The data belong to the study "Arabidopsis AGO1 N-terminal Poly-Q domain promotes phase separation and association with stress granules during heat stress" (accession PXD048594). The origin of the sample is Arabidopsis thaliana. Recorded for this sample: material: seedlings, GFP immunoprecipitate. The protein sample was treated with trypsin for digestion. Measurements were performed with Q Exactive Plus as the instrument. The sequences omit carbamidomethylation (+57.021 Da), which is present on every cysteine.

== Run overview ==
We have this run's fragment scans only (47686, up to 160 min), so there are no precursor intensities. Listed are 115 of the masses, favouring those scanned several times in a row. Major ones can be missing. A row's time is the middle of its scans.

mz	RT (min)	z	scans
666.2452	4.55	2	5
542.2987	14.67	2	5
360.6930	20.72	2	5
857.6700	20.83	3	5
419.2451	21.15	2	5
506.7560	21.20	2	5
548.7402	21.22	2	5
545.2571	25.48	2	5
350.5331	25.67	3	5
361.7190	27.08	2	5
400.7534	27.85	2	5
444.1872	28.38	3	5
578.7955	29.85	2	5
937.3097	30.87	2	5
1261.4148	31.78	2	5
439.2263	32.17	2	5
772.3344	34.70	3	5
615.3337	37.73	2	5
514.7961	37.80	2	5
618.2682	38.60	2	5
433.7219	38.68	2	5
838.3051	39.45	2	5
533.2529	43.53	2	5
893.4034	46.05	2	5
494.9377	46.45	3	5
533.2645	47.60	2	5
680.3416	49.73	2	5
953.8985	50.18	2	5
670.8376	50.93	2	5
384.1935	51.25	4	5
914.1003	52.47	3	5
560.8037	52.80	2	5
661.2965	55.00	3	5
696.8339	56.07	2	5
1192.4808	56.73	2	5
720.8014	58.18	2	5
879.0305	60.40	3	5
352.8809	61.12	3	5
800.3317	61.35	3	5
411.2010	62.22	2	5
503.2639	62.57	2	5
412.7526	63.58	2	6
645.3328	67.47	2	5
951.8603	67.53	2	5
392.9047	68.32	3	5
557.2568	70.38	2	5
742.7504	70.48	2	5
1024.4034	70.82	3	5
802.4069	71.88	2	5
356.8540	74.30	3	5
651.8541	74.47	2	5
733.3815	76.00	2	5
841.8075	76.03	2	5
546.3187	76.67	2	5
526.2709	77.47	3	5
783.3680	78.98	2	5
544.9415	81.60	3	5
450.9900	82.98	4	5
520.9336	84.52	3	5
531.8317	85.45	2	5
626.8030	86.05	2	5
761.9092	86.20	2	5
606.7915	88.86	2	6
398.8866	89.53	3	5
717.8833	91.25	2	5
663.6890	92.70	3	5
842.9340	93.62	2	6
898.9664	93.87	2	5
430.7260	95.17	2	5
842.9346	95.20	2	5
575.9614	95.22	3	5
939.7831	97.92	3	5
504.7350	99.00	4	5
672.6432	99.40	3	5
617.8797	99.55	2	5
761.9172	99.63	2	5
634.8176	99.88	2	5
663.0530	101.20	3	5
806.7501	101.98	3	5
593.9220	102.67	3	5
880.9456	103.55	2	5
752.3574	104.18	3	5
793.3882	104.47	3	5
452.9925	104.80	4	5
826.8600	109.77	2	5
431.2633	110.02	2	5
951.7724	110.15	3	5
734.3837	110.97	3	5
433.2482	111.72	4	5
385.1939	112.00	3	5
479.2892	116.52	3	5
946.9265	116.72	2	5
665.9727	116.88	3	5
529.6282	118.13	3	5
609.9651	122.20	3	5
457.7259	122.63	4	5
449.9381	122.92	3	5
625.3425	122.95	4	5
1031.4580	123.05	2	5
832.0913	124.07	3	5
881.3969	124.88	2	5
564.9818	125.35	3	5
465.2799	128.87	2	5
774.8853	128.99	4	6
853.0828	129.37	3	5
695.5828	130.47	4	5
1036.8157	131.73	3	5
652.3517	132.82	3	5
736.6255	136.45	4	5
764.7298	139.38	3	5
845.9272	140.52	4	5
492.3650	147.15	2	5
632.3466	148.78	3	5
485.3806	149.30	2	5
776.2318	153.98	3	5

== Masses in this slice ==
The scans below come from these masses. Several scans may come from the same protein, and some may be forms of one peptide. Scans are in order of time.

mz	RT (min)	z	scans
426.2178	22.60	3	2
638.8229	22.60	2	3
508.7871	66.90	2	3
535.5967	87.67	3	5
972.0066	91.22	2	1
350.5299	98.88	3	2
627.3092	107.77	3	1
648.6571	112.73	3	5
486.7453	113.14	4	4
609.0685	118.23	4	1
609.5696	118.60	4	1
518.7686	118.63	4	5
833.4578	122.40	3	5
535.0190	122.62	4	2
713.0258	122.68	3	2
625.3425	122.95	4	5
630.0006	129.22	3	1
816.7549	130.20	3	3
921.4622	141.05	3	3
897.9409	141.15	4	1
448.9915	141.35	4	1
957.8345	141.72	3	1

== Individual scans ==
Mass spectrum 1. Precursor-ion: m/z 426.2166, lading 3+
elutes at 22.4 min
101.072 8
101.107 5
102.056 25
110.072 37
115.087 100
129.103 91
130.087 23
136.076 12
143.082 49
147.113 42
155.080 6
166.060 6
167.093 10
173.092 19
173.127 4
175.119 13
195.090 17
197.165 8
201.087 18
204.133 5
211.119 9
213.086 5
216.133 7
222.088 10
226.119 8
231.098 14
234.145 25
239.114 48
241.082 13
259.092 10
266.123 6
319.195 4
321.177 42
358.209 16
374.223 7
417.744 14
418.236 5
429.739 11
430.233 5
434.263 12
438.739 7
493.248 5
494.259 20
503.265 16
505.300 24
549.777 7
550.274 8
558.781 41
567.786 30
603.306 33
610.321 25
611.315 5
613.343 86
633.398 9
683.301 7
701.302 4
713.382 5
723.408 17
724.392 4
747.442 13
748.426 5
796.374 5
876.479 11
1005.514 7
Candidates, best first:
  AAEEENKAISSK, 0.99
Labelled peaks:
101.072 8 none
101.107 5 imm. K
102.056 25 imm. E
110.072 37 none
115.087 100 a2
129.103 91 y1-H2O
130.087 23 y1-NH3
136.076 12 none
143.082 49 b2
147.113 42 y1
155.080 6 none
166.060 6 none
167.093 10 none
173.092 19 internal-AE-CO
173.127 4 none
175.119 13 none
195.090 17 none
197.165 8 none
201.087 18 internal-AE
204.133 5 none
211.119 9 none
213.086 5 none
216.133 7 y2-H2O
222.088 10 none
226.119 8 none
231.098 14 internal-EE-CO
234.145 25 y2
239.114 48 none
241.082 13 internal-EE-H2O
259.092 10 internal-EE
266.123 6 none
319.195 4 none
321.177 42 y3
358.209 16 none
374.223 7 y7 2+
417.744 14 none
418.236 5 none
429.739 11 y8-H2O 2+
430.233 5 y8-NH3 2+
434.263 12 y4
438.739 7 y8 2+
493.248 5 none
494.259 20 y9-H2O 2+
503.265 16 y9 2+
505.300 24 y5
549.777 7 none
550.274 8 none
558.781 41 y10-H2O 2+
567.786 30 y10 2+
603.306 33 y11 2+
610.321 25 none
611.315 5 none
613.343 86 none
633.398 9 y6
683.301 7 none
701.302 4 none
713.382 5 none
723.408 17 none
724.392 4 none
747.442 13 y7
748.426 5 none
796.374 5 none
876.479 11 y8
1005.514 7 y9

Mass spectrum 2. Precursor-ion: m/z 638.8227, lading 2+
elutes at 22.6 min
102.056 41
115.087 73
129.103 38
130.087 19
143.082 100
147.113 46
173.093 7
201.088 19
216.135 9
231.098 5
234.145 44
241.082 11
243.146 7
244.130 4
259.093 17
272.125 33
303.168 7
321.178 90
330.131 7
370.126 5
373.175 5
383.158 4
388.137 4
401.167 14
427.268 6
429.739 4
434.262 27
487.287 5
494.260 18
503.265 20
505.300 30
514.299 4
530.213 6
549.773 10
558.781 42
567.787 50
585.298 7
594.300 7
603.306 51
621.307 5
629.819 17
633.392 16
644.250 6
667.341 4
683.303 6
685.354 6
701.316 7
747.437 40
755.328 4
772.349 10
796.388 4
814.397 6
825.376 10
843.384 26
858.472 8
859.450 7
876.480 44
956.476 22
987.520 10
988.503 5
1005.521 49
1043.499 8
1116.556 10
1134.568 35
The same neutral mass as scan 1, at another charge and at about the same time. Recurring here: that scan's y5, y6, y7, y8, y9, y9 2+, y10 2+ and y11 2+.
Candidates, best first:
  AAEEENKAISSK, 0.99
Labelled peaks:
102.056 41 imm. E
115.087 73 a2
129.103 38 y1-H2O
130.087 19 y1-NH3
143.082 100 b2
147.113 46 y1
173.093 7 internal-AE-CO
201.088 19 internal-AE
216.135 9 y2-H2O
231.098 5 internal-EE-CO
234.145 44 y2
241.082 11 internal-EE-H2O
243.146 7 internal-NK
244.130 4 a3
259.093 17 internal-EE
272.125 33 b3
303.168 7 y3-H2O
321.178 90 y3
330.131 7 internal-AEE
370.126 5 internal-EEE-H2O
373.175 5 a4
383.158 4 b4-H2O
388.137 4 internal-EEE
401.167 14 b4
427.268 6 internal-NKAI
429.739 4 y8-H2O 2+
434.262 27 y4
487.287 5 y5-H2O
494.260 18 y9-H2O 2+
503.265 20 y9 2+
505.300 30 y5
514.299 4 none
530.213 6 b5
549.773 10 none
558.781 42 y10-H2O 2+
567.787 50 y10 2+
585.298 7 none
594.300 7 y11-H2O 2+
603.306 51 y11 2+
621.307 5 none
629.819 17 parent-H2O 2+
633.392 16 y6
644.250 6 b6
667.341 4 none
683.303 6 none
685.354 6 none
701.316 7 none
747.437 40 y7
755.328 4 b7-NH3
772.349 10 b7
796.388 4 none
814.397 6 none
825.376 10 b8-H2O
843.384 26 b8
858.472 8 y8-H2O
859.450 7 y8-NH3
876.480 44 y8
956.476 22 b9
987.520 10 y9-H2O
988.503 5 y9-NH3
1005.521 49 y9
1043.499 8 b10
1116.556 10 y10-H2O
1134.568 35 y10

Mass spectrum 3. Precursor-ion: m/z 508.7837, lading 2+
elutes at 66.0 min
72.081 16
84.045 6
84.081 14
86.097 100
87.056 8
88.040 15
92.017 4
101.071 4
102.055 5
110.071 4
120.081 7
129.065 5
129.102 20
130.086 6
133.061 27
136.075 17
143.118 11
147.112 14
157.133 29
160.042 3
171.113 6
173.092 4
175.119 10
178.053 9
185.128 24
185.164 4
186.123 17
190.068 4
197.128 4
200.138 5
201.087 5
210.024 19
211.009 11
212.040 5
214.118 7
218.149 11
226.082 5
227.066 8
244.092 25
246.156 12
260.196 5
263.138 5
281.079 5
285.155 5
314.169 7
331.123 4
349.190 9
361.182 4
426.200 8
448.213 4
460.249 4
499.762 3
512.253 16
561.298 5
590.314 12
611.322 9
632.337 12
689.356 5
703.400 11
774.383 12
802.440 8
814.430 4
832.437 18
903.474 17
Candidates, best first:
  IAELSNEIK, 0.99
Labelled peaks:
72.081 16 none
84.045 6 imm. E-H2O
84.081 14 imm. K-NH3
86.097 100 imm. L/I
87.056 8 imm. N
88.040 15 none
92.017 4 none
101.071 4 none
102.055 5 imm. E
110.071 4 none
120.081 7 none
129.065 5 none
129.102 20 y1-H2O
130.086 6 y1-NH3
133.061 27 none
136.075 17 none
143.118 11 none
147.112 14 y1
157.133 29 a2
160.042 3 none
171.113 6 none
173.092 4 none
175.119 10 none
178.053 9 none
185.128 24 b2
185.164 4 none
186.123 17 none
190.068 4 none
197.128 4 none
200.138 5 none
201.087 5 none
210.024 19 none
211.009 11 none
212.040 5 none
214.118 7 none
218.149 11 none
226.082 5 none
227.066 8 none
244.092 25 none
246.156 12 none
260.196 5 y2
263.138 5 none
281.079 5 none
285.155 5 none
314.169 7 b3
331.123 4 internal-SNE
349.190 9 none
361.182 4 none
426.200 8 none
448.213 4 none
460.249 4 none
499.762 3 none
512.253 16 none
561.298 5 none
590.314 12 y5
611.322 9 none
632.337 12 none
689.356 5 none
703.400 11 y6
774.383 12 none
802.440 8 none
814.430 4 y7-H2O
832.437 18 y7
903.474 17 y8
Probable co-eluting peptide: DQYVYMAK, 2+, precursor 509.24. Ions: y2 (218.149) | b2 (244.092) | y3 (349.190) | y4 (512.253) | y5 (611.322) | y6 (774.383)

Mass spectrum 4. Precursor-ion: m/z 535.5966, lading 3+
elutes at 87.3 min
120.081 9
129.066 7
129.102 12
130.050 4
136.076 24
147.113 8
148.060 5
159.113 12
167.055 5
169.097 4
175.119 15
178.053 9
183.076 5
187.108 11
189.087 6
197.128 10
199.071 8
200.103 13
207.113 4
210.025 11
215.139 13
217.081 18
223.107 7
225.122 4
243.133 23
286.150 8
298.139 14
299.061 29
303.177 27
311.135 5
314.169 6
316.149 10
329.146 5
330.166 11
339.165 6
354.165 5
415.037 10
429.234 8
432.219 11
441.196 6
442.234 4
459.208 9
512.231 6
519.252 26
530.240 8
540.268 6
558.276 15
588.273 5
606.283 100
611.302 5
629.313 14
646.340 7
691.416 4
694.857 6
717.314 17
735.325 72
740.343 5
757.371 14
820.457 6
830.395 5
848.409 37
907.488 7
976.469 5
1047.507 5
Candidates, best first:
  VSELEAQLESSEQR, 0.99
Labelled peaks:
120.081 9 none
129.066 7 none
129.102 12 none
130.050 4 none
136.076 24 none
147.113 8 none
148.060 5 none
159.113 12 a2
167.055 5 none
169.097 4 b2-H2O
175.119 15 y1
178.053 9 none
183.076 5 none
187.108 11 b2
189.087 6 internal-SE-CO
197.128 10 none
199.071 8 internal-SE-H2O
200.103 13 internal-AQ
207.113 4 none
210.025 11 none
215.139 13 internal-EL-CO
217.081 18 internal-SE
223.107 7 none
225.122 4 internal-EL-H2O
243.133 23 internal-EL
286.150 8 y2-NH3
298.139 14 b3-H2O
299.061 29 none
303.177 27 y2
311.135 5 internal-EAQ-H2O
314.169 6 internal-LEA
316.149 10 b3
329.146 5 internal-EAQ
330.166 11 internal-SEL
339.165 6 none
354.165 5 none
415.037 10 none
429.234 8 b4
432.219 11 y3
441.196 6 none
442.234 4 none
459.208 9 internal-SELE
512.231 6 none
519.252 26 y4
530.240 8 none
540.268 6 b5-H2O
558.276 15 b5
588.273 5 y5-H2O
606.283 100 y5
611.302 5 b6-H2O
629.313 14 b6
646.340 7 none
691.416 4 none
694.857 6 none
717.314 17 y6-H2O
735.325 72 y6
740.343 5 b7-NH3
757.371 14 b7
820.457 6 none
830.395 5 y7-H2O
848.409 37 y7
907.488 7 none
976.469 5 y8
1047.507 5 y9

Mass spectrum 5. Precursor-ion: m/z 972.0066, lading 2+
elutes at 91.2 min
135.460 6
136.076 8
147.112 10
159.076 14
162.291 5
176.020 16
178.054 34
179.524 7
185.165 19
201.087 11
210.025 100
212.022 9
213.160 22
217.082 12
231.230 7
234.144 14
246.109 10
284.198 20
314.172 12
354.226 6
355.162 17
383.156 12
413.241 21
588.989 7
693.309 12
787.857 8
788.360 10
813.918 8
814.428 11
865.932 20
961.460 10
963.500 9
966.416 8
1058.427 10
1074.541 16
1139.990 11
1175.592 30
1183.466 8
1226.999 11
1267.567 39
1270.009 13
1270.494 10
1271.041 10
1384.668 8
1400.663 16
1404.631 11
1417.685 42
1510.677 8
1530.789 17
Candidates, best first:
  LVAELNQTLNNAEEEKK, 0.99
Labelled peaks:
135.460 6 none
136.076 8 none
147.112 10 y1
159.076 14 none
162.291 5 none
176.020 16 none
178.054 34 none
179.524 7 none
185.165 19 a2
201.087 11 none
210.025 100 none
212.022 9 none
213.160 22 b2
217.082 12 none
231.230 7 none
234.144 14 none
246.109 10 none
284.198 20 b3
314.172 12 internal-AEL
354.226 6 none
355.162 17 none
383.156 12 none
413.241 21 b4
588.989 7 none
693.309 12 none
787.857 8 none
788.360 10 none
813.918 8 none
814.428 11 none
865.932 20 y15 2+
961.460 10 y8
963.500 9 parent-NH3 2+
966.416 8 none
1058.427 10 none
1074.541 16 y9
1139.990 11 none
1175.592 30 y10
1183.466 8 none
1226.999 11 none
1267.567 39 none
1270.009 13 none
1270.494 10 none
1271.041 10 none
1384.668 8 none
1400.663 16 y12-NH3
1404.631 11 none
1417.685 42 y12
1510.677 8 none
1530.789 17 y13

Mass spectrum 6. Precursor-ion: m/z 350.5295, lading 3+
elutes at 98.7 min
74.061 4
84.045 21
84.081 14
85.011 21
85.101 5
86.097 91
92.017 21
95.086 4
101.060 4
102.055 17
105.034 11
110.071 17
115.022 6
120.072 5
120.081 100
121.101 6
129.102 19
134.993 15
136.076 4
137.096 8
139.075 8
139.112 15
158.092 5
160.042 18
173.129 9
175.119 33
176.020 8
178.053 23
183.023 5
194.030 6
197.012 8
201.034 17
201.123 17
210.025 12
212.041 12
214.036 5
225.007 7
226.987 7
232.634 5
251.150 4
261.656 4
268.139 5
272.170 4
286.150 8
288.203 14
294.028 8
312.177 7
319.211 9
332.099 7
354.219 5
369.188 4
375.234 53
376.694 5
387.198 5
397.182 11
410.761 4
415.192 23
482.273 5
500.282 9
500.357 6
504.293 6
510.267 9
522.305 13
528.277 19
Candidates, best first:
  ERELFSLR, 0.95
Labelled peaks:
74.061 4 none
84.045 21 imm. E-H2O
84.081 14 none
85.011 21 none
85.101 5 none
86.097 91 imm. L/I
92.017 21 none
95.086 4 none
101.060 4 none
102.055 17 a1
105.034 11 none
110.071 17 none
115.022 6 none
120.072 5 none
120.081 100 imm. F
121.101 6 none
129.102 19 none
134.993 15 none
136.076 4 none
137.096 8 none
139.075 8 none
139.112 15 none
158.092 5 y1-NH3
160.042 18 none
173.129 9 internal-SL-CO
175.119 33 y1
176.020 8 none
178.053 23 none
183.023 5 none
194.030 6 none
197.012 8 none
201.034 17 none
201.123 17 internal-SL
210.025 12 none
212.041 12 none
214.036 5 none
225.007 7 none
226.987 7 none
232.634 5 none
251.150 4 none
261.656 4 y4 2+
268.139 5 b2-H2O
272.170 4 none
286.150 8 b2
288.203 14 y2
294.028 8 none
312.177 7 none
319.211 9 none
332.099 7 none
354.219 5 none
369.188 4 none
375.234 53 y3
376.694 5 none
387.198 5 a3
397.182 11 b3-H2O
410.761 4 none
415.192 23 b3
482.273 5 none
500.282 9 a4
500.357 6 none
504.293 6 y4-H2O
510.267 9 b4-H2O
522.305 13 y4
528.277 19 b4

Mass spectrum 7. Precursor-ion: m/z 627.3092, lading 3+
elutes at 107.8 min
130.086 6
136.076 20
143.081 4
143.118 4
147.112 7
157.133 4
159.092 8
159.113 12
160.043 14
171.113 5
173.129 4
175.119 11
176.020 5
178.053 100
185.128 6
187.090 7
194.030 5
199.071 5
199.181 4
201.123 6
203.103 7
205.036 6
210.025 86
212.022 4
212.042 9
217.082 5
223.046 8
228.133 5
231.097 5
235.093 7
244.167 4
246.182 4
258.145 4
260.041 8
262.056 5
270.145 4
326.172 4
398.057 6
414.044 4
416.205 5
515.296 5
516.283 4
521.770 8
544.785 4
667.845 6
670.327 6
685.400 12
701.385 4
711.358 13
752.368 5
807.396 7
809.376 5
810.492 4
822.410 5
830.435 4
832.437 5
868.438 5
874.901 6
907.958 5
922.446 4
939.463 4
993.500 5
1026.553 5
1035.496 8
Candidates, best first:
  ESELSSLVEVHETHQR, 0.90
Labelled peaks:
130.086 6 none
136.076 20 none
143.081 4 none
143.118 4 none
147.112 7 none
157.133 4 none
159.092 8 none
159.113 12 none
160.043 14 none
171.113 5 none
173.129 4 none
175.119 11 y1
176.020 5 none
178.053 100 none
185.128 6 none
187.090 7 none
194.030 5 none
199.071 5 b2-H2O
199.181 4 none
201.123 6 none
203.103 7 none
205.036 6 none
210.025 86 none
212.022 4 none
212.042 9 none
217.082 5 b2
223.046 8 none
228.133 5 none
231.097 5 none
235.093 7 none
244.167 4 none
246.182 4 none
258.145 4 none
260.041 8 none
262.056 5 none
270.145 4 none
326.172 4 none
398.057 6 none
414.044 4 none
416.205 5 none
515.296 5 none
516.283 4 none
521.770 8 none
544.785 4 none
667.845 6 y11 2+
670.327 6 y5
685.400 12 none
701.385 4 none
711.358 13 y12 2+
752.368 5 none
807.396 7 none
809.376 5 none
810.492 4 none
822.410 5 none
830.435 4 none
832.437 5 none
868.438 5 none
874.901 6 none
907.958 5 none
922.446 4 none
939.463 4 none
993.500 5 none
1026.553 5 none
1035.496 8 y8

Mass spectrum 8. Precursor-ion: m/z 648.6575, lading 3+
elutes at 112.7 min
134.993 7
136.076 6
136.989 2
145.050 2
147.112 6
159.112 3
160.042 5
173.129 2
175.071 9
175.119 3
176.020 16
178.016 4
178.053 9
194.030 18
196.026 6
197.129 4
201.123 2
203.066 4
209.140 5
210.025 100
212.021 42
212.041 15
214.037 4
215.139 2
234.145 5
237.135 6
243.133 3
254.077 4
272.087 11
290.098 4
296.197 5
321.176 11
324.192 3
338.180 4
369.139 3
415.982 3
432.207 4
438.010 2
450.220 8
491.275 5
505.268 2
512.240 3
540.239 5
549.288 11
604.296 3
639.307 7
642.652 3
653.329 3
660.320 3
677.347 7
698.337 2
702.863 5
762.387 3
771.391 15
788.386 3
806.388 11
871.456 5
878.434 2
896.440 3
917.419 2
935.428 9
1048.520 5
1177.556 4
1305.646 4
Candidates, best first:
  DSSIHVKELEEQVESSK, 0.99
Labelled peaks:
134.993 7 none
136.076 6 none
136.989 2 none
145.050 2 none
147.112 6 y1
159.112 3 none
160.042 5 none
173.129 2 none
175.071 9 a2
175.119 3 none
176.020 16 none
178.016 4 none
178.053 9 none
194.030 18 none
196.026 6 none
197.129 4 none
201.123 2 none
203.066 4 b2
209.140 5 none
210.025 100 none
212.021 42 none
212.041 15 none
214.037 4 none
215.139 2 none
234.145 5 y2
237.135 6 none
243.133 3 none
254.077 4 none
272.087 11 b3-H2O
290.098 4 b3
296.197 5 none
321.176 11 y3
324.192 3 none
338.180 4 internal-SIH
369.139 3 none
415.982 3 none
432.207 4 y4-H2O
438.010 2 none
450.220 8 y4
491.275 5 none
505.268 2 b9 2+
512.240 3 none
540.239 5 b5
549.288 11 y5
604.296 3 none
639.307 7 b6
642.652 3 parent-H2O 3+
653.329 3 y11 2+
660.320 3 y6-NH3
677.347 7 y6
698.337 2 b12 2+
702.863 5 y12 2+
762.387 3 y13-H2O 2+
771.391 15 y13 2+
788.386 3 y7-H2O
806.388 11 y7
871.456 5 y15 2+
878.434 2 b8-H2O
896.440 3 b8
917.419 2 y8-H2O
935.428 9 y8
1048.520 5 y9
1177.556 4 y10
1305.646 4 y11

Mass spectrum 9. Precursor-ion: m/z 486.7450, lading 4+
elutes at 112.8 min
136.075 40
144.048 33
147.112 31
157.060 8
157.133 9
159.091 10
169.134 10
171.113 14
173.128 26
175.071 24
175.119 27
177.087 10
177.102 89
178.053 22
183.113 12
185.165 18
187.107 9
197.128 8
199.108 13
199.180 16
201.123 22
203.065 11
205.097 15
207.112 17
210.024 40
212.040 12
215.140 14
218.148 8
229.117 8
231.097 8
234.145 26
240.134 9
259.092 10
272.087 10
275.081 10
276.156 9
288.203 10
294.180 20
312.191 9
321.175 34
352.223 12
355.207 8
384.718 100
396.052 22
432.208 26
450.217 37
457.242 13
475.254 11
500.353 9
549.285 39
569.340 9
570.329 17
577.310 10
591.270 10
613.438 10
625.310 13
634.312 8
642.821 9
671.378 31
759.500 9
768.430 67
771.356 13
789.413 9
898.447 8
The same neutral mass as scan 8, in a different charge state and at about the same time. The peaks in common include scan 8's b2, y1, y2, y3, y4 and y5.
Candidates, best first:
  DSSIHVKELEEQVESSK, 0.90
Labelled peaks:
136.075 40 none
144.048 33 none
147.112 31 y1
157.060 8 none
157.133 9 none
159.091 10 none
169.134 10 none
171.113 14 none
173.128 26 none
175.071 24 a2
175.119 27 none
177.087 10 none
177.102 89 none
178.053 22 none
183.113 12 none
185.165 18 none
187.107 9 none
197.128 8 none
199.108 13 none
199.180 16 none
201.123 22 none
203.065 11 b2
205.097 15 none
207.112 17 none
210.024 40 none
212.040 12 none
215.140 14 none
218.148 8 none
229.117 8 none
231.097 8 none
234.145 26 y2
240.134 9 none
259.092 10 none
272.087 10 b3-H2O
275.081 10 none
276.156 9 none
288.203 10 none
294.180 20 none
312.191 9 none
321.175 34 y3
352.223 12 none
355.207 8 none
384.718 100 none
396.052 22 none
432.208 26 y4-H2O
450.217 37 y4
457.242 13 none
475.254 11 none
500.353 9 none
549.285 39 y5
569.340 9 none
570.329 17 none
577.310 10 none
591.270 10 none
613.438 10 none
625.310 13 none
634.312 8 b11 2+
642.821 9 none
671.378 31 none
759.500 9 none
768.430 67 none
771.356 13 none
789.413 9 none
898.447 8 none

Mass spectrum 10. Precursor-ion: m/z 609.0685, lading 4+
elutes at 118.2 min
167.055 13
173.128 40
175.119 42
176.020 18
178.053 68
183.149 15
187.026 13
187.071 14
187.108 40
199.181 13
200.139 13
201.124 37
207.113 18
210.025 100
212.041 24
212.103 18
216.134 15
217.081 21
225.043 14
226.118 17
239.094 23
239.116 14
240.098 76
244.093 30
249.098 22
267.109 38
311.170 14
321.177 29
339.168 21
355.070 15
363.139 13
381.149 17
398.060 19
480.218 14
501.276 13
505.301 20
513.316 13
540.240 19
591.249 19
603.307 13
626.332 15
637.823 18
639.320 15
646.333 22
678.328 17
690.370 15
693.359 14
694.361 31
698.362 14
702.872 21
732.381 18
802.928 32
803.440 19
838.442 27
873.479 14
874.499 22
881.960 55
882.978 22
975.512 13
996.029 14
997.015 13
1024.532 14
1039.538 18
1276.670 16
Against scan 2, the neutral mass is about 1156.61 Da heavier. Recurring here: scan 2's y3, y5 and y11 2+.
Candidates, best first:
  QQVSDLSASLKAAEEENKAISSK, 0.90
Labelled peaks:
167.055 13 none
173.128 40 none
175.119 42 none
176.020 18 none
178.053 68 none
183.149 15 none
187.026 13 none
187.071 14 none
187.108 40 none
199.181 13 none
200.139 13 none
201.124 37 none
207.113 18 none
210.025 100 none
212.041 24 none
212.103 18 none
216.134 15 y2-H2O
217.081 21 none
225.043 14 none
226.118 17 none
239.094 23 none
239.116 14 b2-H2O
240.098 76 b2-NH3
244.093 30 none
249.098 22 none
267.109 38 none
311.170 14 none
321.177 29 y3
339.168 21 b3-NH3
355.070 15 none
363.139 13 none
381.149 17 none
398.060 19 none
480.218 14 none
501.276 13 none
505.301 20 y5
513.316 13 none
540.240 19 b5-H2O
591.249 19 none
603.307 13 y11 2+
626.332 15 none
637.823 18 none
639.320 15 none
646.333 22 none
678.328 17 none
690.370 15 none
693.359 14 y20 3+
694.361 31 y13-NH3 2+
698.362 14 none
702.872 21 y13 2+
732.381 18 none
802.928 32 y15 2+
803.440 19 none
838.442 27 y16 2+
873.479 14 none
874.499 22 none
881.960 55 y17 2+
882.978 22 none
975.512 13 none
996.029 14 y19 2+
997.015 13 none
1024.532 14 none
1039.538 18 y20 2+
1276.670 16 none

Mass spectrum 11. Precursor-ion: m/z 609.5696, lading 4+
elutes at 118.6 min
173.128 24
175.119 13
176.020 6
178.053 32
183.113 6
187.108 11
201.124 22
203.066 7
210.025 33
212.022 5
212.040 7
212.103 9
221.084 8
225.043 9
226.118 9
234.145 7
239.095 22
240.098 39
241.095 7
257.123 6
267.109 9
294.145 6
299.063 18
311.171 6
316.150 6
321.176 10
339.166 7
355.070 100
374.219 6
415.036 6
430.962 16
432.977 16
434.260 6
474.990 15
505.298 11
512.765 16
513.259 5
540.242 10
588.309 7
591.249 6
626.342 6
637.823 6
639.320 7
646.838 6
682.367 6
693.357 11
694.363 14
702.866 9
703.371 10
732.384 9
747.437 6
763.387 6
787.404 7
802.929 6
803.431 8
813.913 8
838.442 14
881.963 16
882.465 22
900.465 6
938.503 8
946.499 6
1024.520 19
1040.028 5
Candidates, best first:
  QQVSDLSASLKAAEEENKAISSK at M+2, 0.99
Labelled peaks:
173.128 24 none
175.119 13 none
176.020 6 none
178.053 32 none
183.113 6 none
187.108 11 none
201.124 22 none
203.066 7 none
210.025 33 none
212.022 5 none
212.040 7 none
212.103 9 none
221.084 8 none
225.043 9 none
226.118 9 none
234.145 7 y2
239.095 22 none
240.098 39 b2-NH3
241.095 7 none
257.123 6 b2
267.109 9 none
294.145 6 none
299.063 18 none
311.171 6 none
316.150 6 internal-SDL
321.176 10 y3
339.166 7 b3-NH3
355.070 100 none
374.219 6 y7 2+
415.036 6 none
430.962 16 none
432.977 16 none
434.260 6 y4
474.990 15 none
505.298 11 y5
512.765 16 none
513.259 5 none
540.242 10 b5-H2O
588.309 7 y17 3+
591.249 6 none
626.342 6 none
637.823 6 none
639.320 7 none
646.838 6 none
682.367 6 none
693.357 11 y20 3+
694.363 14 y13-NH3 2+
702.866 9 y13 2+
703.371 10 y13 2+ isotope
732.384 9 none
747.437 6 y7
763.387 6 none
787.404 7 none
802.929 6 y15 2+
803.431 8 y15 2+ isotope
813.913 8 none
838.442 14 y16 2+
881.963 16 y17 2+
882.465 22 y17 2+ isotope
900.465 6 none
938.503 8 y18 2+
946.499 6 none
1024.520 19 none
1040.028 5 none

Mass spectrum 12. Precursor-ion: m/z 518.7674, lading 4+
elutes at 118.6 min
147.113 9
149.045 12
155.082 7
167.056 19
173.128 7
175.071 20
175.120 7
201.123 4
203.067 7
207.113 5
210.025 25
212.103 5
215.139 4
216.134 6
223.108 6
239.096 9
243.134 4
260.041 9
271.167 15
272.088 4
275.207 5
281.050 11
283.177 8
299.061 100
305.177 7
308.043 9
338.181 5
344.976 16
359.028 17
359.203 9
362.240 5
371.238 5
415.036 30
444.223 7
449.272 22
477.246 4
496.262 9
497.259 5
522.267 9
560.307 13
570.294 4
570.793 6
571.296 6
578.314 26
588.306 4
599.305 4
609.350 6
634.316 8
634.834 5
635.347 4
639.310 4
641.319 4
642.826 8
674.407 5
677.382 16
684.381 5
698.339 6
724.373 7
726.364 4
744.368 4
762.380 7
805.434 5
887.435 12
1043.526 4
Compared with scan 9, the neutral mass is about 128.09 Da heavier. Recurring here: scan 9's b2, b11 2+ and y1. Shifted by that mass: that scan's y2 to 362.240 (y3 here), y3 to 449.272 (y4 here), y4 to 578.314 (y5 here), y5 to 677.382 (y6 here).
Candidates, best first:
  DSSIHVKELEEQVESSKK, 0.99
Labelled peaks:
147.113 9 y1
149.045 12 none
155.082 7 none
167.056 19 none
173.128 7 none
175.071 20 a2
175.120 7 none
201.123 4 none
203.067 7 b2
207.113 5 none
210.025 25 none
212.103 5 none
215.139 4 none
216.134 6 y4-H2O 2+
223.108 6 none
239.096 9 none
243.134 4 none
260.041 9 none
271.167 15 none
272.088 4 b3-H2O
275.207 5 y2
281.050 11 none
283.177 8 none
299.061 100 none
305.177 7 none
308.043 9 none
338.181 5 internal-SIH
344.976 16 none
359.028 17 none
359.203 9 none
362.240 5 y3
371.238 5 none
415.036 30 none
444.223 7 none
449.272 22 y4
477.246 4 none
496.262 9 b9-H2O 2+
497.259 5 none
522.267 9 none
560.307 13 y5-H2O
570.294 4 none
570.793 6 none
571.296 6 none
578.314 26 y5
588.306 4 none
599.305 4 none
609.350 6 none
634.316 8 b11 2+
634.834 5 none
635.347 4 none
639.310 4 b6
641.319 4 none
642.826 8 none
674.407 5 none
677.382 16 y6
684.381 5 none
698.339 6 b12 2+
724.373 7 none
726.364 4 none
744.368 4 none
762.380 7 none
805.434 5 y7
887.435 12 none
1043.526 4 none

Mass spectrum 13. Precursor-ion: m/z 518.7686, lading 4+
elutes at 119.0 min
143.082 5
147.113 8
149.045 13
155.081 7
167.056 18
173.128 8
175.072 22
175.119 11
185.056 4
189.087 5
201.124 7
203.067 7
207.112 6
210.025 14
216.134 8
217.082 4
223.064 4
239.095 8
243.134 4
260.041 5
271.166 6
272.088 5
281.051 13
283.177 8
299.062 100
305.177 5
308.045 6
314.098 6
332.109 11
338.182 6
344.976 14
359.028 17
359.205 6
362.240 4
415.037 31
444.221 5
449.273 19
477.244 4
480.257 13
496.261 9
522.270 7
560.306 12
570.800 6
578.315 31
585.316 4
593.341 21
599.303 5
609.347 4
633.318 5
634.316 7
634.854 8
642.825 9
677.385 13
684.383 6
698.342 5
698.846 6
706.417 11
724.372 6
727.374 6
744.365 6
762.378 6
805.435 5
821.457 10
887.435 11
The same precursor as scan 12 and at about the same time. The peaks in common include that scan's b11 2+, b12 2+, y1, y3, y4, y5, y6 and y7.
Candidates, best first:
  DSSIHVKELEEQVESSKK, 0.90
Labelled peaks:
143.082 5 none
147.113 8 y1
149.045 13 none
155.081 7 none
167.056 18 none
173.128 8 none
175.072 22 a2
175.119 11 none
185.056 4 b2-H2O
189.087 5 none
201.124 7 none
203.067 7 b2
207.112 6 none
210.025 14 none
216.134 8 y4-H2O 2+
217.082 4 none
223.064 4 none
239.095 8 none
243.134 4 none
260.041 5 none
271.166 6 none
272.088 5 b3-H2O
281.051 13 none
283.177 8 none
299.062 100 none
305.177 5 none
308.045 6 none
314.098 6 none
332.109 11 none
338.182 6 internal-SIH
344.976 14 none
359.028 17 none
359.205 6 none
362.240 4 y3
415.037 31 none
444.221 5 none
449.273 19 y4
477.244 4 none
480.257 13 none
496.261 9 b9-H2O 2+
522.270 7 none
560.306 12 y5-H2O
570.800 6 none
578.315 31 y5
585.316 4 none
593.341 21 none
599.303 5 none
609.347 4 none
633.318 5 none
634.316 7 b11 2+
634.854 8 none
642.825 9 none
677.385 13 y6
684.383 6 none
698.342 5 b12 2+
698.846 6 b12 2+ isotope
706.417 11 none
724.372 6 none
727.374 6 none
744.365 6 none
762.378 6 none
805.435 5 y7
821.457 10 none
887.435 11 none

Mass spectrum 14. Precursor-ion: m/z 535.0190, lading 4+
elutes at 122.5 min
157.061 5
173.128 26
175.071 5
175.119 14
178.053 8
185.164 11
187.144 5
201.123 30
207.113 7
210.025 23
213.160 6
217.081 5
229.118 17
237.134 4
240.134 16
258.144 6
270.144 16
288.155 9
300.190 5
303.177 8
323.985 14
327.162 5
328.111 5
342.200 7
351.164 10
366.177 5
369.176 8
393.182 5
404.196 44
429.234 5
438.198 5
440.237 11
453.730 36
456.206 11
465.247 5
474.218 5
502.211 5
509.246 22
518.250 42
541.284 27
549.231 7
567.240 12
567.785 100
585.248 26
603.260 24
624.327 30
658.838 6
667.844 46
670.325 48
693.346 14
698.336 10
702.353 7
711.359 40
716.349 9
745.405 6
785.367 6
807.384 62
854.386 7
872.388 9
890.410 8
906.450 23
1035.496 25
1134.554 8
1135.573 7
Against scan 7, this peptide measures about 257.14 Da heavier. The peaks in common include scan 7's y1, y5, y8, y11 2+ and y12 2+. Shifted by that mass: that scan's b2 to 474.218 (b4 here).
Candidates, best first:
  EKESELSSLVEVHETHQR, 0.99
Labelled peaks:
157.061 5 internal-SS-H2O
173.128 26 internal-LS-CO
175.071 5 internal-SS
175.119 14 y1
178.053 8 none
185.164 11 internal-LV-CO
187.144 5 none
201.123 30 internal-LS
207.113 7 none
210.025 23 none
213.160 6 internal-LV
217.081 5 internal-ES
229.118 17 internal-VE
237.134 4 internal-VH
240.134 16 b2-H2O
258.144 6 b2
270.144 16 internal-LSS-H2O
288.155 9 internal-LSS
300.190 5 internal-SLV
303.177 8 y2
323.985 14 none
327.162 5 none
328.111 5 none
342.200 7 internal-LVE
351.164 10 none
366.177 5 internal-EVH
369.176 8 b3-H2O
393.182 5 b7-H2O 2+
404.196 44 y6 2+
429.234 5 internal-SLVE
438.198 5 none
440.237 11 y3
453.730 36 y7 2+
456.206 11 b4-H2O
465.247 5 internal-VEVH
474.218 5 b4
502.211 5 none
509.246 22 y8-H2O 2+
518.250 42 y8 2+
541.284 27 y4
549.231 7 none
567.240 12 none
567.785 100 y9 2+
585.248 26 b5-H2O
603.260 24 b5
624.327 30 y10 2+
658.838 6 y11-H2O 2+
667.844 46 y11 2+
670.325 48 y5
693.346 14 none
698.336 10 b6-H2O
702.353 7 y12-H2O 2+
711.359 40 y12 2+
716.349 9 b6
745.405 6 none
785.367 6 b7-H2O
807.384 62 y6
854.386 7 none
872.388 9 none
890.410 8 b8
906.450 23 y7
1035.496 25 y8
1134.554 8 y9
1135.573 7 none

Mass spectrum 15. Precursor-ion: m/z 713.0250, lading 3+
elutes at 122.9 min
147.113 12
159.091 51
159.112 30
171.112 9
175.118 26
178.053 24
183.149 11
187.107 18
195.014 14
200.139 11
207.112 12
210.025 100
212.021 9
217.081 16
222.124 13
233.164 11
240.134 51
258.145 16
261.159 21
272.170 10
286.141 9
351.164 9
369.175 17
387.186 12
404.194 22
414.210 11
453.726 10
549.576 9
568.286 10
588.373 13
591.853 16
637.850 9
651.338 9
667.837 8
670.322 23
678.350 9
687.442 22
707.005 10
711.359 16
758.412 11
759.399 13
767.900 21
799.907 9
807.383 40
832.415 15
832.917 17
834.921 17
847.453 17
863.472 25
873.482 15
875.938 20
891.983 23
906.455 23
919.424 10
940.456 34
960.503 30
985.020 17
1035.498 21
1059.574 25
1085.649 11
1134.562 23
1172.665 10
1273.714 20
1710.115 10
The same neutral mass as scan 14, in a different charge state and at about the same time. The peaks in common include scan 14's y6, y6 2+, y7, y7 2+, y8, y9, y11 2+ and y12 2+.
Candidates, best first:
  EKESELSSLVEVHETHQR, 0.99
Labelled peaks:
147.113 12 none
159.091 51 none
159.112 30 none
171.112 9 none
175.118 26 y1
178.053 24 none
183.149 11 none
187.107 18 none
195.014 14 none
200.139 11 none
207.112 12 none
210.025 100 none
212.021 9 none
217.081 16 none
222.124 13 none
233.164 11 none
240.134 51 b2-H2O
258.145 16 b2
261.159 21 none
272.170 10 none
286.141 9 none
351.164 9 none
369.175 17 b3-H2O
387.186 12 b3
404.194 22 y6 2+
414.210 11 none
453.726 10 y7 2+
549.576 9 none
568.286 10 none
588.373 13 none
591.853 16 none
637.850 9 none
651.338 9 none
667.837 8 y11 2+
670.322 23 y5
678.350 9 none
687.442 22 none
707.005 10 none
711.359 16 y12 2+
758.412 11 none
759.399 13 none
767.900 21 y13 2+
799.907 9 none
807.383 40 y6
832.415 15 y14 2+
832.917 17 y14 2+ isotope
834.921 17 none
847.453 17 none
863.472 25 none
873.482 15 none
875.938 20 y15 2+
891.983 23 none
906.455 23 y7
919.424 10 none
940.456 34 y16 2+
960.503 30 none
985.020 17 none
1035.498 21 y8
1059.574 25 none
1085.649 11 none
1134.562 23 y9
1172.665 10 none
1273.714 20 none
1710.115 10 none
Probable co-eluting peptide: AVWGPLNQTIVSGGEDKVIR, 3+, precursor 713.72. Ions: b2 (171.112) | b4 (414.210) | y8 (873.482) | y9 (960.503) | y10 (1059.574) | y11 (1172.665) | y12 (1273.714)

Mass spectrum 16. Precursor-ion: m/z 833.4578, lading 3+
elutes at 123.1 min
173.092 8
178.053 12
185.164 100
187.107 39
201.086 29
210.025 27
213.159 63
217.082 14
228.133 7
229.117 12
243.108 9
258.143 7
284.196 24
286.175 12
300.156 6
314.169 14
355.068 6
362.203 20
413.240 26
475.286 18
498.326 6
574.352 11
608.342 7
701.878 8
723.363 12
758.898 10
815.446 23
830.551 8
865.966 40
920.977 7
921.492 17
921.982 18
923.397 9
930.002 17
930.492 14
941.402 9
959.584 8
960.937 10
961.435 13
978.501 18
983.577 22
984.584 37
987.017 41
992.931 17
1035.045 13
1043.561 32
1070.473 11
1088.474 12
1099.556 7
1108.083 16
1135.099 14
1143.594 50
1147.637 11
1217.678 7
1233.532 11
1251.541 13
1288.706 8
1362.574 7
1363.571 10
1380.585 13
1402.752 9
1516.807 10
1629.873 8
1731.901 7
Compared with scan 5, this peptide measures about 555.35 Da heavier. Recurring here: scan 5's b2, b3 and b4. Moved by the same mass, divided by the ion's charge: scan 5's y8 to 1516.807 (y13 here), y9 to 1629.873 (y14 here), y15 2+ to 1143.594 (y20 2+ here).
Candidates, best first:
  LVAELNQTLNNAEEEKKVLSQK, 0.99
Labelled peaks:
173.092 8 y3-NH3 2+
178.053 12 none
185.164 100 a2
187.107 39 none
201.086 29 internal-AE
210.025 27 none
213.159 63 b2
217.082 14 none
228.133 7 internal-LN
229.117 12 none
243.108 9 internal-NQ
258.143 7 y2-NH3
284.196 24 b3
286.175 12 none
300.156 6 internal-VAE
314.169 14 internal-AEL
355.068 6 none
362.203 20 y3
413.240 26 b4
475.286 18 y4
498.326 6 none
574.352 11 y5
608.342 7 none
701.878 8 y12 2+
723.363 12 none
758.898 10 y13 2+
815.446 23 y14 2+
830.551 8 y7
865.966 40 y15 2+
920.977 7 y16-H2O 2+
921.492 17 y16-NH3 2+
921.982 18 none
923.397 9 none
930.002 17 y16 2+
930.492 14 none
941.402 9 none
959.584 8 y8
960.937 10 none
961.435 13 none
978.501 18 y17-NH3 2+
983.577 22 none
984.584 37 none
987.017 41 y17 2+
992.931 17 none
1035.045 13 y18-NH3 2+
1043.561 32 y18 2+
1070.473 11 none
1088.474 12 none
1099.556 7 y19-NH3 2+
1108.083 16 y19 2+
1135.099 14 y20-NH3 2+
1143.594 50 y20 2+
1147.637 11 none
1217.678 7 y10
1233.532 11 none
1251.541 13 none
1288.706 8 y11
1362.574 7 none
1363.571 10 none
1380.585 13 none
1402.752 9 y12
1516.807 10 y13
1629.873 8 y14
1731.901 7 none

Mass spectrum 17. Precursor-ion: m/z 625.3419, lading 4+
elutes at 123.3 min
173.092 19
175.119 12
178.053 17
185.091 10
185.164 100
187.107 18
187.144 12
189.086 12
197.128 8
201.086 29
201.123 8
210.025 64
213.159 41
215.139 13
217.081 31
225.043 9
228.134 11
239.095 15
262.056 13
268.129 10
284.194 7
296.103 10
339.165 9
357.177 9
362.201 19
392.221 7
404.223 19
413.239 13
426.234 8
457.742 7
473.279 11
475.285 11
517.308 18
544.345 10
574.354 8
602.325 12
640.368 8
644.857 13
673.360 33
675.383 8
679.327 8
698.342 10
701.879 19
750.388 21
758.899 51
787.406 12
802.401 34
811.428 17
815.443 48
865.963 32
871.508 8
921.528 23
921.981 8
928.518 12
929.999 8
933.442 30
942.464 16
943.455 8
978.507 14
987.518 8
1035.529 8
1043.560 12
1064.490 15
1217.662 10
The same neutral mass as scan 16, in a different charge state and at about the same time. The peaks in common include that scan's y5, y10, y12 2+, y13 2+, y14 2+, y15 2+, y16 2+ and y18 2+.
Candidates, best first:
  LVAELNQTLNNAEEEKKVLSQK, 0.99
Labelled peaks:
173.092 19 y3-NH3 2+
175.119 12 none
178.053 17 none
185.091 10 none
185.164 100 a2
187.107 18 none
187.144 12 internal-TL-CO
189.086 12 none
197.128 8 internal-TL-H2O
201.086 29 internal-AE
201.123 8 internal-LS
210.025 64 none
213.159 41 b2
215.139 13 internal-TL
217.081 31 none
225.043 9 none
228.134 11 internal-LN
239.095 15 none
262.056 13 none
268.129 10 none
284.194 7 b3
296.103 10 none
339.165 9 internal-ELN-H2O
357.177 9 internal-ELN
362.201 19 y3
392.221 7 none
404.223 19 none
413.239 13 b4
426.234 8 none
457.742 7 none
473.279 11 none
475.285 11 y4
517.308 18 none
544.345 10 none
574.354 8 y5
602.325 12 none
640.368 8 b6
644.857 13 y11 2+
673.360 33 none
675.383 8 none
679.327 8 none
698.342 10 none
701.879 19 y12 2+
750.388 21 y13-NH3 2+
758.899 51 y13 2+
787.406 12 none
802.401 34 none
811.428 17 none
815.443 48 y14 2+
865.963 32 y15 2+
871.508 8 none
921.528 23 none
921.981 8 none
928.518 12 none
929.999 8 y16 2+
933.442 30 none
942.464 16 none
943.455 8 none
978.507 14 y17-NH3 2+
987.518 8 none
1035.529 8 none
1043.560 12 y18 2+
1064.490 15 none
1217.662 10 y10

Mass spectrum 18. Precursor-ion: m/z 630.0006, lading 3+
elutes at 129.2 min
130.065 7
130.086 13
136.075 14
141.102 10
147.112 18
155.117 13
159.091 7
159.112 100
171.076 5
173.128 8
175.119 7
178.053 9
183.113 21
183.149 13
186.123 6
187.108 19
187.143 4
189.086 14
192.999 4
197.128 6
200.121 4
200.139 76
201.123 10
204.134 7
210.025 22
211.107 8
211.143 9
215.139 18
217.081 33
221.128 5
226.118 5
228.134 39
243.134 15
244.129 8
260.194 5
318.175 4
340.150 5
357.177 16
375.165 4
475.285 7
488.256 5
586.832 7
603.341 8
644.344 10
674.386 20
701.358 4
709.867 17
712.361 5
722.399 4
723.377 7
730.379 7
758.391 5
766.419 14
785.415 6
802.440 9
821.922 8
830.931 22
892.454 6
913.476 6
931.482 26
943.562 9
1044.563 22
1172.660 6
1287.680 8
Candidates, best first:
  NLEIMDKLEQAQNTIK, 0.99
Labelled peaks:
130.065 7 none
130.086 13 y1-NH3
136.075 14 none
141.102 10 none
147.112 18 y1
155.117 13 none
159.091 7 none
159.112 100 none
171.076 5 none
173.128 8 none
175.119 7 none
178.053 9 none
183.113 21 none
183.149 13 none
186.123 6 none
187.108 19 none
187.143 4 internal-TI-CO
189.086 14 none
192.999 4 none
197.128 6 internal-TI-H2O
200.121 4 none
200.139 76 a2
201.123 10 none
204.134 7 none
210.025 22 none
211.107 8 b2-NH3
211.143 9 none
215.139 18 internal-TI
217.081 33 none
221.128 5 none
226.118 5 none
228.134 39 b2
243.134 15 internal-LE
244.129 8 internal-DK
260.194 5 y2
318.175 4 none
340.150 5 b3-NH3
357.177 16 b3
375.165 4 internal-MDK
475.285 7 y4
488.256 5 internal-IMDK
586.832 7 y10 2+
603.341 8 y5
644.344 10 y11 2+
674.386 20 y6
701.358 4 y12-NH3 2+
709.867 17 y12 2+
712.361 5 none
722.399 4 none
723.377 7 none
730.379 7 none
758.391 5 none
766.419 14 y13 2+
785.415 6 y7-NH3
802.440 9 y7
821.922 8 y14-H2O 2+
830.931 22 y14 2+
892.454 6 none
913.476 6 y8-H2O
931.482 26 y8
943.562 9 none
1044.563 22 y9
1172.660 6 y10
1287.680 8 y11

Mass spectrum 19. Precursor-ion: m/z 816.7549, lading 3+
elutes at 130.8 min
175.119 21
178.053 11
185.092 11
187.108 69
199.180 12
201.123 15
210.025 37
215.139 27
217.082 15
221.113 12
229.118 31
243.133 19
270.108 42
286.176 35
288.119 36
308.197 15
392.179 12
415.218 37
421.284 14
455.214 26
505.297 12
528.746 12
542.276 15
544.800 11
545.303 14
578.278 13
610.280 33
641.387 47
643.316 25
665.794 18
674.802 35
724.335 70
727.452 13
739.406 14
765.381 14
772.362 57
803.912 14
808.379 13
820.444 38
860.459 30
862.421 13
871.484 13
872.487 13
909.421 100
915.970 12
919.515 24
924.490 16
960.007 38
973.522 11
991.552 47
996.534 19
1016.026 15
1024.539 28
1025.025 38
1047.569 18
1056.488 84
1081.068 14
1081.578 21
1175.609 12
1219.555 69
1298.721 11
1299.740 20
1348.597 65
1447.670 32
Candidates, best first:
  ASELEAQLESSKQQVSDLSASLK, 0.99
Labelled peaks:
175.119 21 none
178.053 11 none
185.092 11 none
187.108 69 none
199.180 12 none
201.123 15 y4-NH3 2+
210.025 37 none
215.139 27 none
217.082 15 none
221.113 12 none
229.118 31 none
243.133 19 none
270.108 42 b3-H2O
286.176 35 none
288.119 36 b3
308.197 15 none
392.179 12 none
415.218 37 none
421.284 14 none
455.214 26 none
505.297 12 y5
528.746 12 none
542.276 15 none
544.800 11 none
545.303 14 none
578.278 13 none
610.280 33 none
641.387 47 none
643.316 25 none
665.794 18 none
674.802 35 none
724.335 70 none
727.452 13 none
739.406 14 y14 2+
765.381 14 b14 2+
772.362 57 none
803.912 14 y15 2+
808.379 13 none
820.444 38 y8
860.459 30 y16 2+
862.421 13 none
871.484 13 none
872.487 13 none
909.421 100 none
915.970 12 y17-NH3 2+
919.515 24 y9
924.490 16 y17 2+
960.007 38 y18 2+
973.522 11 none
991.552 47 none
996.534 19 none
1016.026 15 y19-NH3 2+
1024.539 28 y19 2+
1025.025 38 none
1047.569 18 y10
1056.488 84 none
1081.068 14 y20 2+
1081.578 21 y20 2+ isotope
1175.609 12 y11
1219.555 69 none
1298.721 11 none
1299.740 20 none
1348.597 65 none
1447.670 32 none
Probable co-eluting peptide: SVVEYFHETYGFR, 2+, precursor 817.38. Ions: y1 (175.119) | b2 (187.108) | b3 (286.176) | b4 (415.218) | y4 (542.276) | y5 (643.316) | y6 (772.362) | y7 (909.421) | y8 (1056.488) | y9 (1219.555) | y10 (1348.597) | y11 (1447.670)

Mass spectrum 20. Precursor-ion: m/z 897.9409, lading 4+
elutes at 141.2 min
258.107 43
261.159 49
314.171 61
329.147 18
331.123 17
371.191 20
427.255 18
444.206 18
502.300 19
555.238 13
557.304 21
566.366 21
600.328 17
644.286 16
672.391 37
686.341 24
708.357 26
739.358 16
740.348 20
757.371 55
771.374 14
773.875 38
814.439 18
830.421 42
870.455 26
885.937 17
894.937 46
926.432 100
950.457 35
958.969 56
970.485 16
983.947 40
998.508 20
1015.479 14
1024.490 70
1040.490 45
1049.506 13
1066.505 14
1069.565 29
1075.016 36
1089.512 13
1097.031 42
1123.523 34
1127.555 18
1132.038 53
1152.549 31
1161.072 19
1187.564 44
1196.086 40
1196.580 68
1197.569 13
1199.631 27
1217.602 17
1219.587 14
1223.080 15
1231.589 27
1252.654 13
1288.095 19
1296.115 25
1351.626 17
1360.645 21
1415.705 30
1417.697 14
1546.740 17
Candidates, best first:
  IAELSNEIQEAQNTMQELMSESGQLKESHSVK, 0.90
Labelled peaks:
258.107 43 internal-QE
261.159 49 none
314.171 61 b3
329.147 18 internal-QEA
331.123 17 internal-SNE
371.191 20 internal-EIQ
427.255 18 b4
444.206 18 internal-ELSN
502.300 19 none
555.238 13 none
557.304 21 y5
566.366 21 none
600.328 17 y11 2+
644.286 16 none
672.391 37 none
686.341 24 y6
708.357 26 y13 2+
739.358 16 b7-H2O
740.348 20 b7-NH3
757.371 55 b7
771.374 14 none
773.875 38 y14 2+
814.439 18 y7
830.421 42 y15 2+
870.455 26 b8
885.937 17 y16-H2O 2+
894.937 46 y16 2+
926.432 100 none
950.457 35 y17-NH3 2+
958.969 56 y17 2+
970.485 16 none
983.947 40 none
998.508 20 b9
1015.479 14 y18-H2O 2+
1024.490 70 y18 2+
1040.490 45 none
1049.506 13 none
1066.505 14 y19-NH3 2+
1069.565 29 none
1075.016 36 y19 2+
1089.512 13 none
1097.031 42 none
1123.523 34 y20-NH3 2+
1127.555 18 b10
1132.038 53 y20 2+
1152.549 31 none
1161.072 19 none
1187.564 44 y21-NH3 2+
1196.086 40 none
1196.580 68 none
1197.569 13 none
1199.631 27 y11
1217.602 17 none
1219.587 14 none
1223.080 15 y22-NH3 2+
1231.589 27 y22 2+
1252.654 13 none
1288.095 19 none
1296.115 25 y23 2+
1351.626 17 y24-NH3 2+
1360.645 21 none
1415.705 30 y13
1417.697 14 none
1546.740 17 y14
Probable co-eluting peptide: LFIQIIDPADEDKFDFDPLDVTK, 3+, precursor 898.79. Ions: b2 (261.159) | b4 (502.300) | y6 (672.391) | y9 (1049.506) | y10 (1196.580)

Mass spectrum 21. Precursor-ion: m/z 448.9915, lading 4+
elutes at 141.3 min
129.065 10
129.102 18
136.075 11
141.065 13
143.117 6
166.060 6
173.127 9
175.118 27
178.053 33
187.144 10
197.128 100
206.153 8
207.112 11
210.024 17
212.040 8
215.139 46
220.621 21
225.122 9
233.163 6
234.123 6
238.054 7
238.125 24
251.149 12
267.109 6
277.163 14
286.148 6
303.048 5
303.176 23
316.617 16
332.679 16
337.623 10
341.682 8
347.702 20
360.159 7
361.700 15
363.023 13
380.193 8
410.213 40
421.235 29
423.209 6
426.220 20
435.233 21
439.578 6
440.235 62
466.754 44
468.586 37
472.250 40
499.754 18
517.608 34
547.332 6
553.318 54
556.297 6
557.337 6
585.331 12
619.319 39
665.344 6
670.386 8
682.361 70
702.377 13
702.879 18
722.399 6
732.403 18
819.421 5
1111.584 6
Candidates, best first:
  ELFSLRDIHEIHQR, 0.99
Labelled peaks:
129.065 10 none
129.102 18 none
136.075 11 none
141.065 13 none
143.117 6 none
166.060 6 none
173.127 9 none
175.118 27 y1
178.053 33 none
187.144 10 none
197.128 100 none
206.153 8 none
207.112 11 none
210.024 17 none
212.040 8 none
215.139 46 a2
220.621 21 y3 2+
225.122 9 b2-H2O
233.163 6 none
234.123 6 none
238.054 7 none
238.125 24 none
251.149 12 internal-IH
267.109 6 internal-HE
277.163 14 y4 2+
286.148 6 y2-NH3
303.048 5 none
303.176 23 y2
316.617 16 none
332.679 16 y5-H2O 2+
337.623 10 none
341.682 8 y5 2+
347.702 20 none
360.159 7 none
361.700 15 none
363.023 13 none
380.193 8 internal-IHE
410.213 40 y6 2+
421.235 29 none
423.209 6 y3-NH3
426.220 20 none
435.233 21 none
439.578 6 y10 3+
440.235 62 y3
466.754 44 y7 2+
468.586 37 y11 3+
472.250 40 internal-SLRD
499.754 18 none
517.608 34 y12 3+
547.332 6 none
553.318 54 y4
556.297 6 b9 2+
557.337 6 none
585.331 12 none
619.319 39 none
665.344 6 none
670.386 8 none
682.361 70 y5
702.377 13 y11 2+
702.879 18 y11 2+ isotope
722.399 6 none
732.403 18 none
819.421 5 y6
1111.584 6 b9

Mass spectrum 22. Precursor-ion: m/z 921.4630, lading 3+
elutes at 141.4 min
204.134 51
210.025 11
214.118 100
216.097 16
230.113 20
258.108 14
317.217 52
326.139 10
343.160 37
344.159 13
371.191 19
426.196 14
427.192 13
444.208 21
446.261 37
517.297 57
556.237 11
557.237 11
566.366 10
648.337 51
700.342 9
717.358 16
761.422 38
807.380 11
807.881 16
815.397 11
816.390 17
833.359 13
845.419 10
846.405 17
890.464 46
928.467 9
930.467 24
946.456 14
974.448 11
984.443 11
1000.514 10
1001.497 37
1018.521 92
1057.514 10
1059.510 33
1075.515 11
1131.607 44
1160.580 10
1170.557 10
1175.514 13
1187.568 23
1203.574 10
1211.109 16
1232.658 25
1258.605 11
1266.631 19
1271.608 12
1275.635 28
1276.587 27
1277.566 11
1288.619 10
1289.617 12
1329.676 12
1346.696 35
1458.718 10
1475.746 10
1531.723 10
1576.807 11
Candidates, best first:
  NVETMNKLEQTQNTIQELMAELGK, 0.99
Labelled peaks:
204.134 51 y2
210.025 11 none
214.118 100 b2
216.097 16 internal-NT
230.113 20 internal-QT
258.108 14 internal-EQ
317.217 52 y3
326.139 10 none
343.160 37 b3
344.159 13 none
371.191 19 internal-LEQ
426.196 14 b4-H2O
427.192 13 none
444.208 21 b4
446.261 37 y4
517.297 57 y5
556.237 11 none
557.237 11 b5-H2O
566.366 10 none
648.337 51 y6
700.342 9 none
717.358 16 none
761.422 38 y7
807.380 11 b14-H2O 2+
807.881 16 b14-NH3 2+
815.397 11 none
816.390 17 b14 2+
833.359 13 none
845.419 10 none
846.405 17 none
890.464 46 y8
928.467 9 none
930.467 24 b8
946.456 14 none
974.448 11 none
984.443 11 none
1000.514 10 y9-H2O
1001.497 37 none
1018.521 92 y9
1057.514 10 none
1059.510 33 b9
1075.515 11 none
1131.607 44 y10
1160.580 10 none
1170.557 10 none
1175.514 13 none
1187.568 23 b10
1203.574 10 none
1211.109 16 none
1232.658 25 y11
1258.605 11 none
1266.631 19 none
1271.608 12 none
1275.635 28 none
1276.587 27 none
1277.566 11 none
1288.619 10 b11
1289.617 12 b11 isotope
1329.676 12 y12-NH3
1346.696 35 y12
1458.718 10 none
1475.746 10 none
1531.723 10 none
1576.807 11 none

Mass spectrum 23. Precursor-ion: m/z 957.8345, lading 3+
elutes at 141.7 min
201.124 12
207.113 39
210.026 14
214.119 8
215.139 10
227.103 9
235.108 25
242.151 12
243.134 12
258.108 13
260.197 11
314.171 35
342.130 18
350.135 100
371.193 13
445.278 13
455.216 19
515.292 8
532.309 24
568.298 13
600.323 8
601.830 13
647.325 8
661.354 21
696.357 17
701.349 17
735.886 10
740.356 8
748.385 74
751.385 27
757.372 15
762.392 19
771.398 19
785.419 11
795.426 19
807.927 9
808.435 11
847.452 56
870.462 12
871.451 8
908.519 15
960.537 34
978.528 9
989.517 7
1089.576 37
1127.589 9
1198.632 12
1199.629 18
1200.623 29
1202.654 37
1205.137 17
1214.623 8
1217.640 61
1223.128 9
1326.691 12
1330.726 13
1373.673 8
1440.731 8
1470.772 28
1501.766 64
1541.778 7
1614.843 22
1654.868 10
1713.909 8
Candidates, best first:
  IAELSNEIKEAQNTIQELVSESGQLK, 0.98
Labelled peaks:
201.124 12 internal-LS
207.113 39 none
210.026 14 none
214.119 8 none
215.139 10 internal-TI
227.103 9 none
235.108 25 none
242.151 12 internal-IQ
243.134 12 internal-EL
258.108 13 internal-QE
260.197 11 y2
314.171 35 b3
342.130 18 none
350.135 100 none
371.193 13 internal-IQE
445.278 13 y4
455.216 19 none
515.292 8 none
532.309 24 y5
568.298 13 none
600.323 8 y11-H2O 2+
601.830 13 none
647.325 8 none
661.354 21 y6
696.357 17 none
701.349 17 none
735.886 10 none
740.356 8 none
748.385 74 y7
751.385 27 none
757.372 15 b7
762.392 19 b14-H2O 2+
771.398 19 b14 2+
785.419 11 none
795.426 19 none
807.927 9 none
808.435 11 none
847.452 56 y8
870.462 12 b8
871.451 8 none
908.519 15 none
960.537 34 y9
978.528 9 none
989.517 7 none
1089.576 37 y10
1127.589 9 b10
1198.632 12 b11
1199.629 18 y11-H2O
1200.623 29 y11-NH3
1202.654 37 none
1205.137 17 none
1214.623 8 y22-NH3 2+
1217.640 61 y11
1223.128 9 y22 2+
1326.691 12 b12
1330.726 13 y12
1373.673 8 none
1440.731 8 b13
1470.772 28 none
1501.766 64 none
1541.778 7 b14
1614.843 22 none
1654.868 10 b15
1713.909 8 none

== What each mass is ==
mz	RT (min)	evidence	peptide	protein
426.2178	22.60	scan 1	AAEEENKAISSK	CIP1
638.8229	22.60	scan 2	AAEEENKAISSK	CIP1
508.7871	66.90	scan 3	IAELSNEIK	CIP1
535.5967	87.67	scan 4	VSELEAQLESSEQR	CIP1
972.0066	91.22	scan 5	LVAELNQTLNNAEEEKK	CIP1
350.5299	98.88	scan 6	ERELFSLR	CIP1
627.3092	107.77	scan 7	ESELSSLVEVHETHQR	CIP1
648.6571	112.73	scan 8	DSSIHVKELEEQVESSK	CIP1
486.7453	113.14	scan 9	DSSIHVKELEEQVESSK	CIP1
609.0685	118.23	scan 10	QQVSDLSASLKAAEEENKAISSK	CIP1
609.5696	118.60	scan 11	QQVSDLSASLKAAEEENKAISSK at M+2	CIP1
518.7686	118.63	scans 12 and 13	DSSIHVKELEEQVESSKK	CIP1
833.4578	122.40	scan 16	LVAELNQTLNNAEEEKKVLSQK	CIP1
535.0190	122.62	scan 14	EKESELSSLVEVHETHQR	CIP1
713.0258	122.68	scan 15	EKESELSSLVEVHETHQR	CIP1
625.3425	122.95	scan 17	LVAELNQTLNNAEEEKKVLSQK	CIP1
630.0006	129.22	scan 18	NLEIMDKLEQAQNTIK	CIP1
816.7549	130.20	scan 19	ASELEAQLESSKQQVSDLSASLK	CIP1
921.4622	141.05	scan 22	NVETMNKLEQTQNTIQELMAELGK	CIP1
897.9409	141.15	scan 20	IAELSNEIQEAQNTMQELMSESGQLKESHSVK	CIP1
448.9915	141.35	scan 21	ELFSLRDIHEIHQR	CIP1
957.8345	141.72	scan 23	IAELSNEIKEAQNTIQELVSESGQLK	CIP1

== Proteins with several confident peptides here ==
- Scans 1, 2, 3, 4, 5, 6, 7, 8, 9, 10, 11, 12, 13, 14, 15, 16, 17, 18, 19, 20, 21, 22 and 23: 17 peptides of COP1-interactive protein 1 (CIP1, F4JZY1). These scans cover residues 384-431, 437-495, 502-585, 613-626 and 648-663 of its 1586 residues.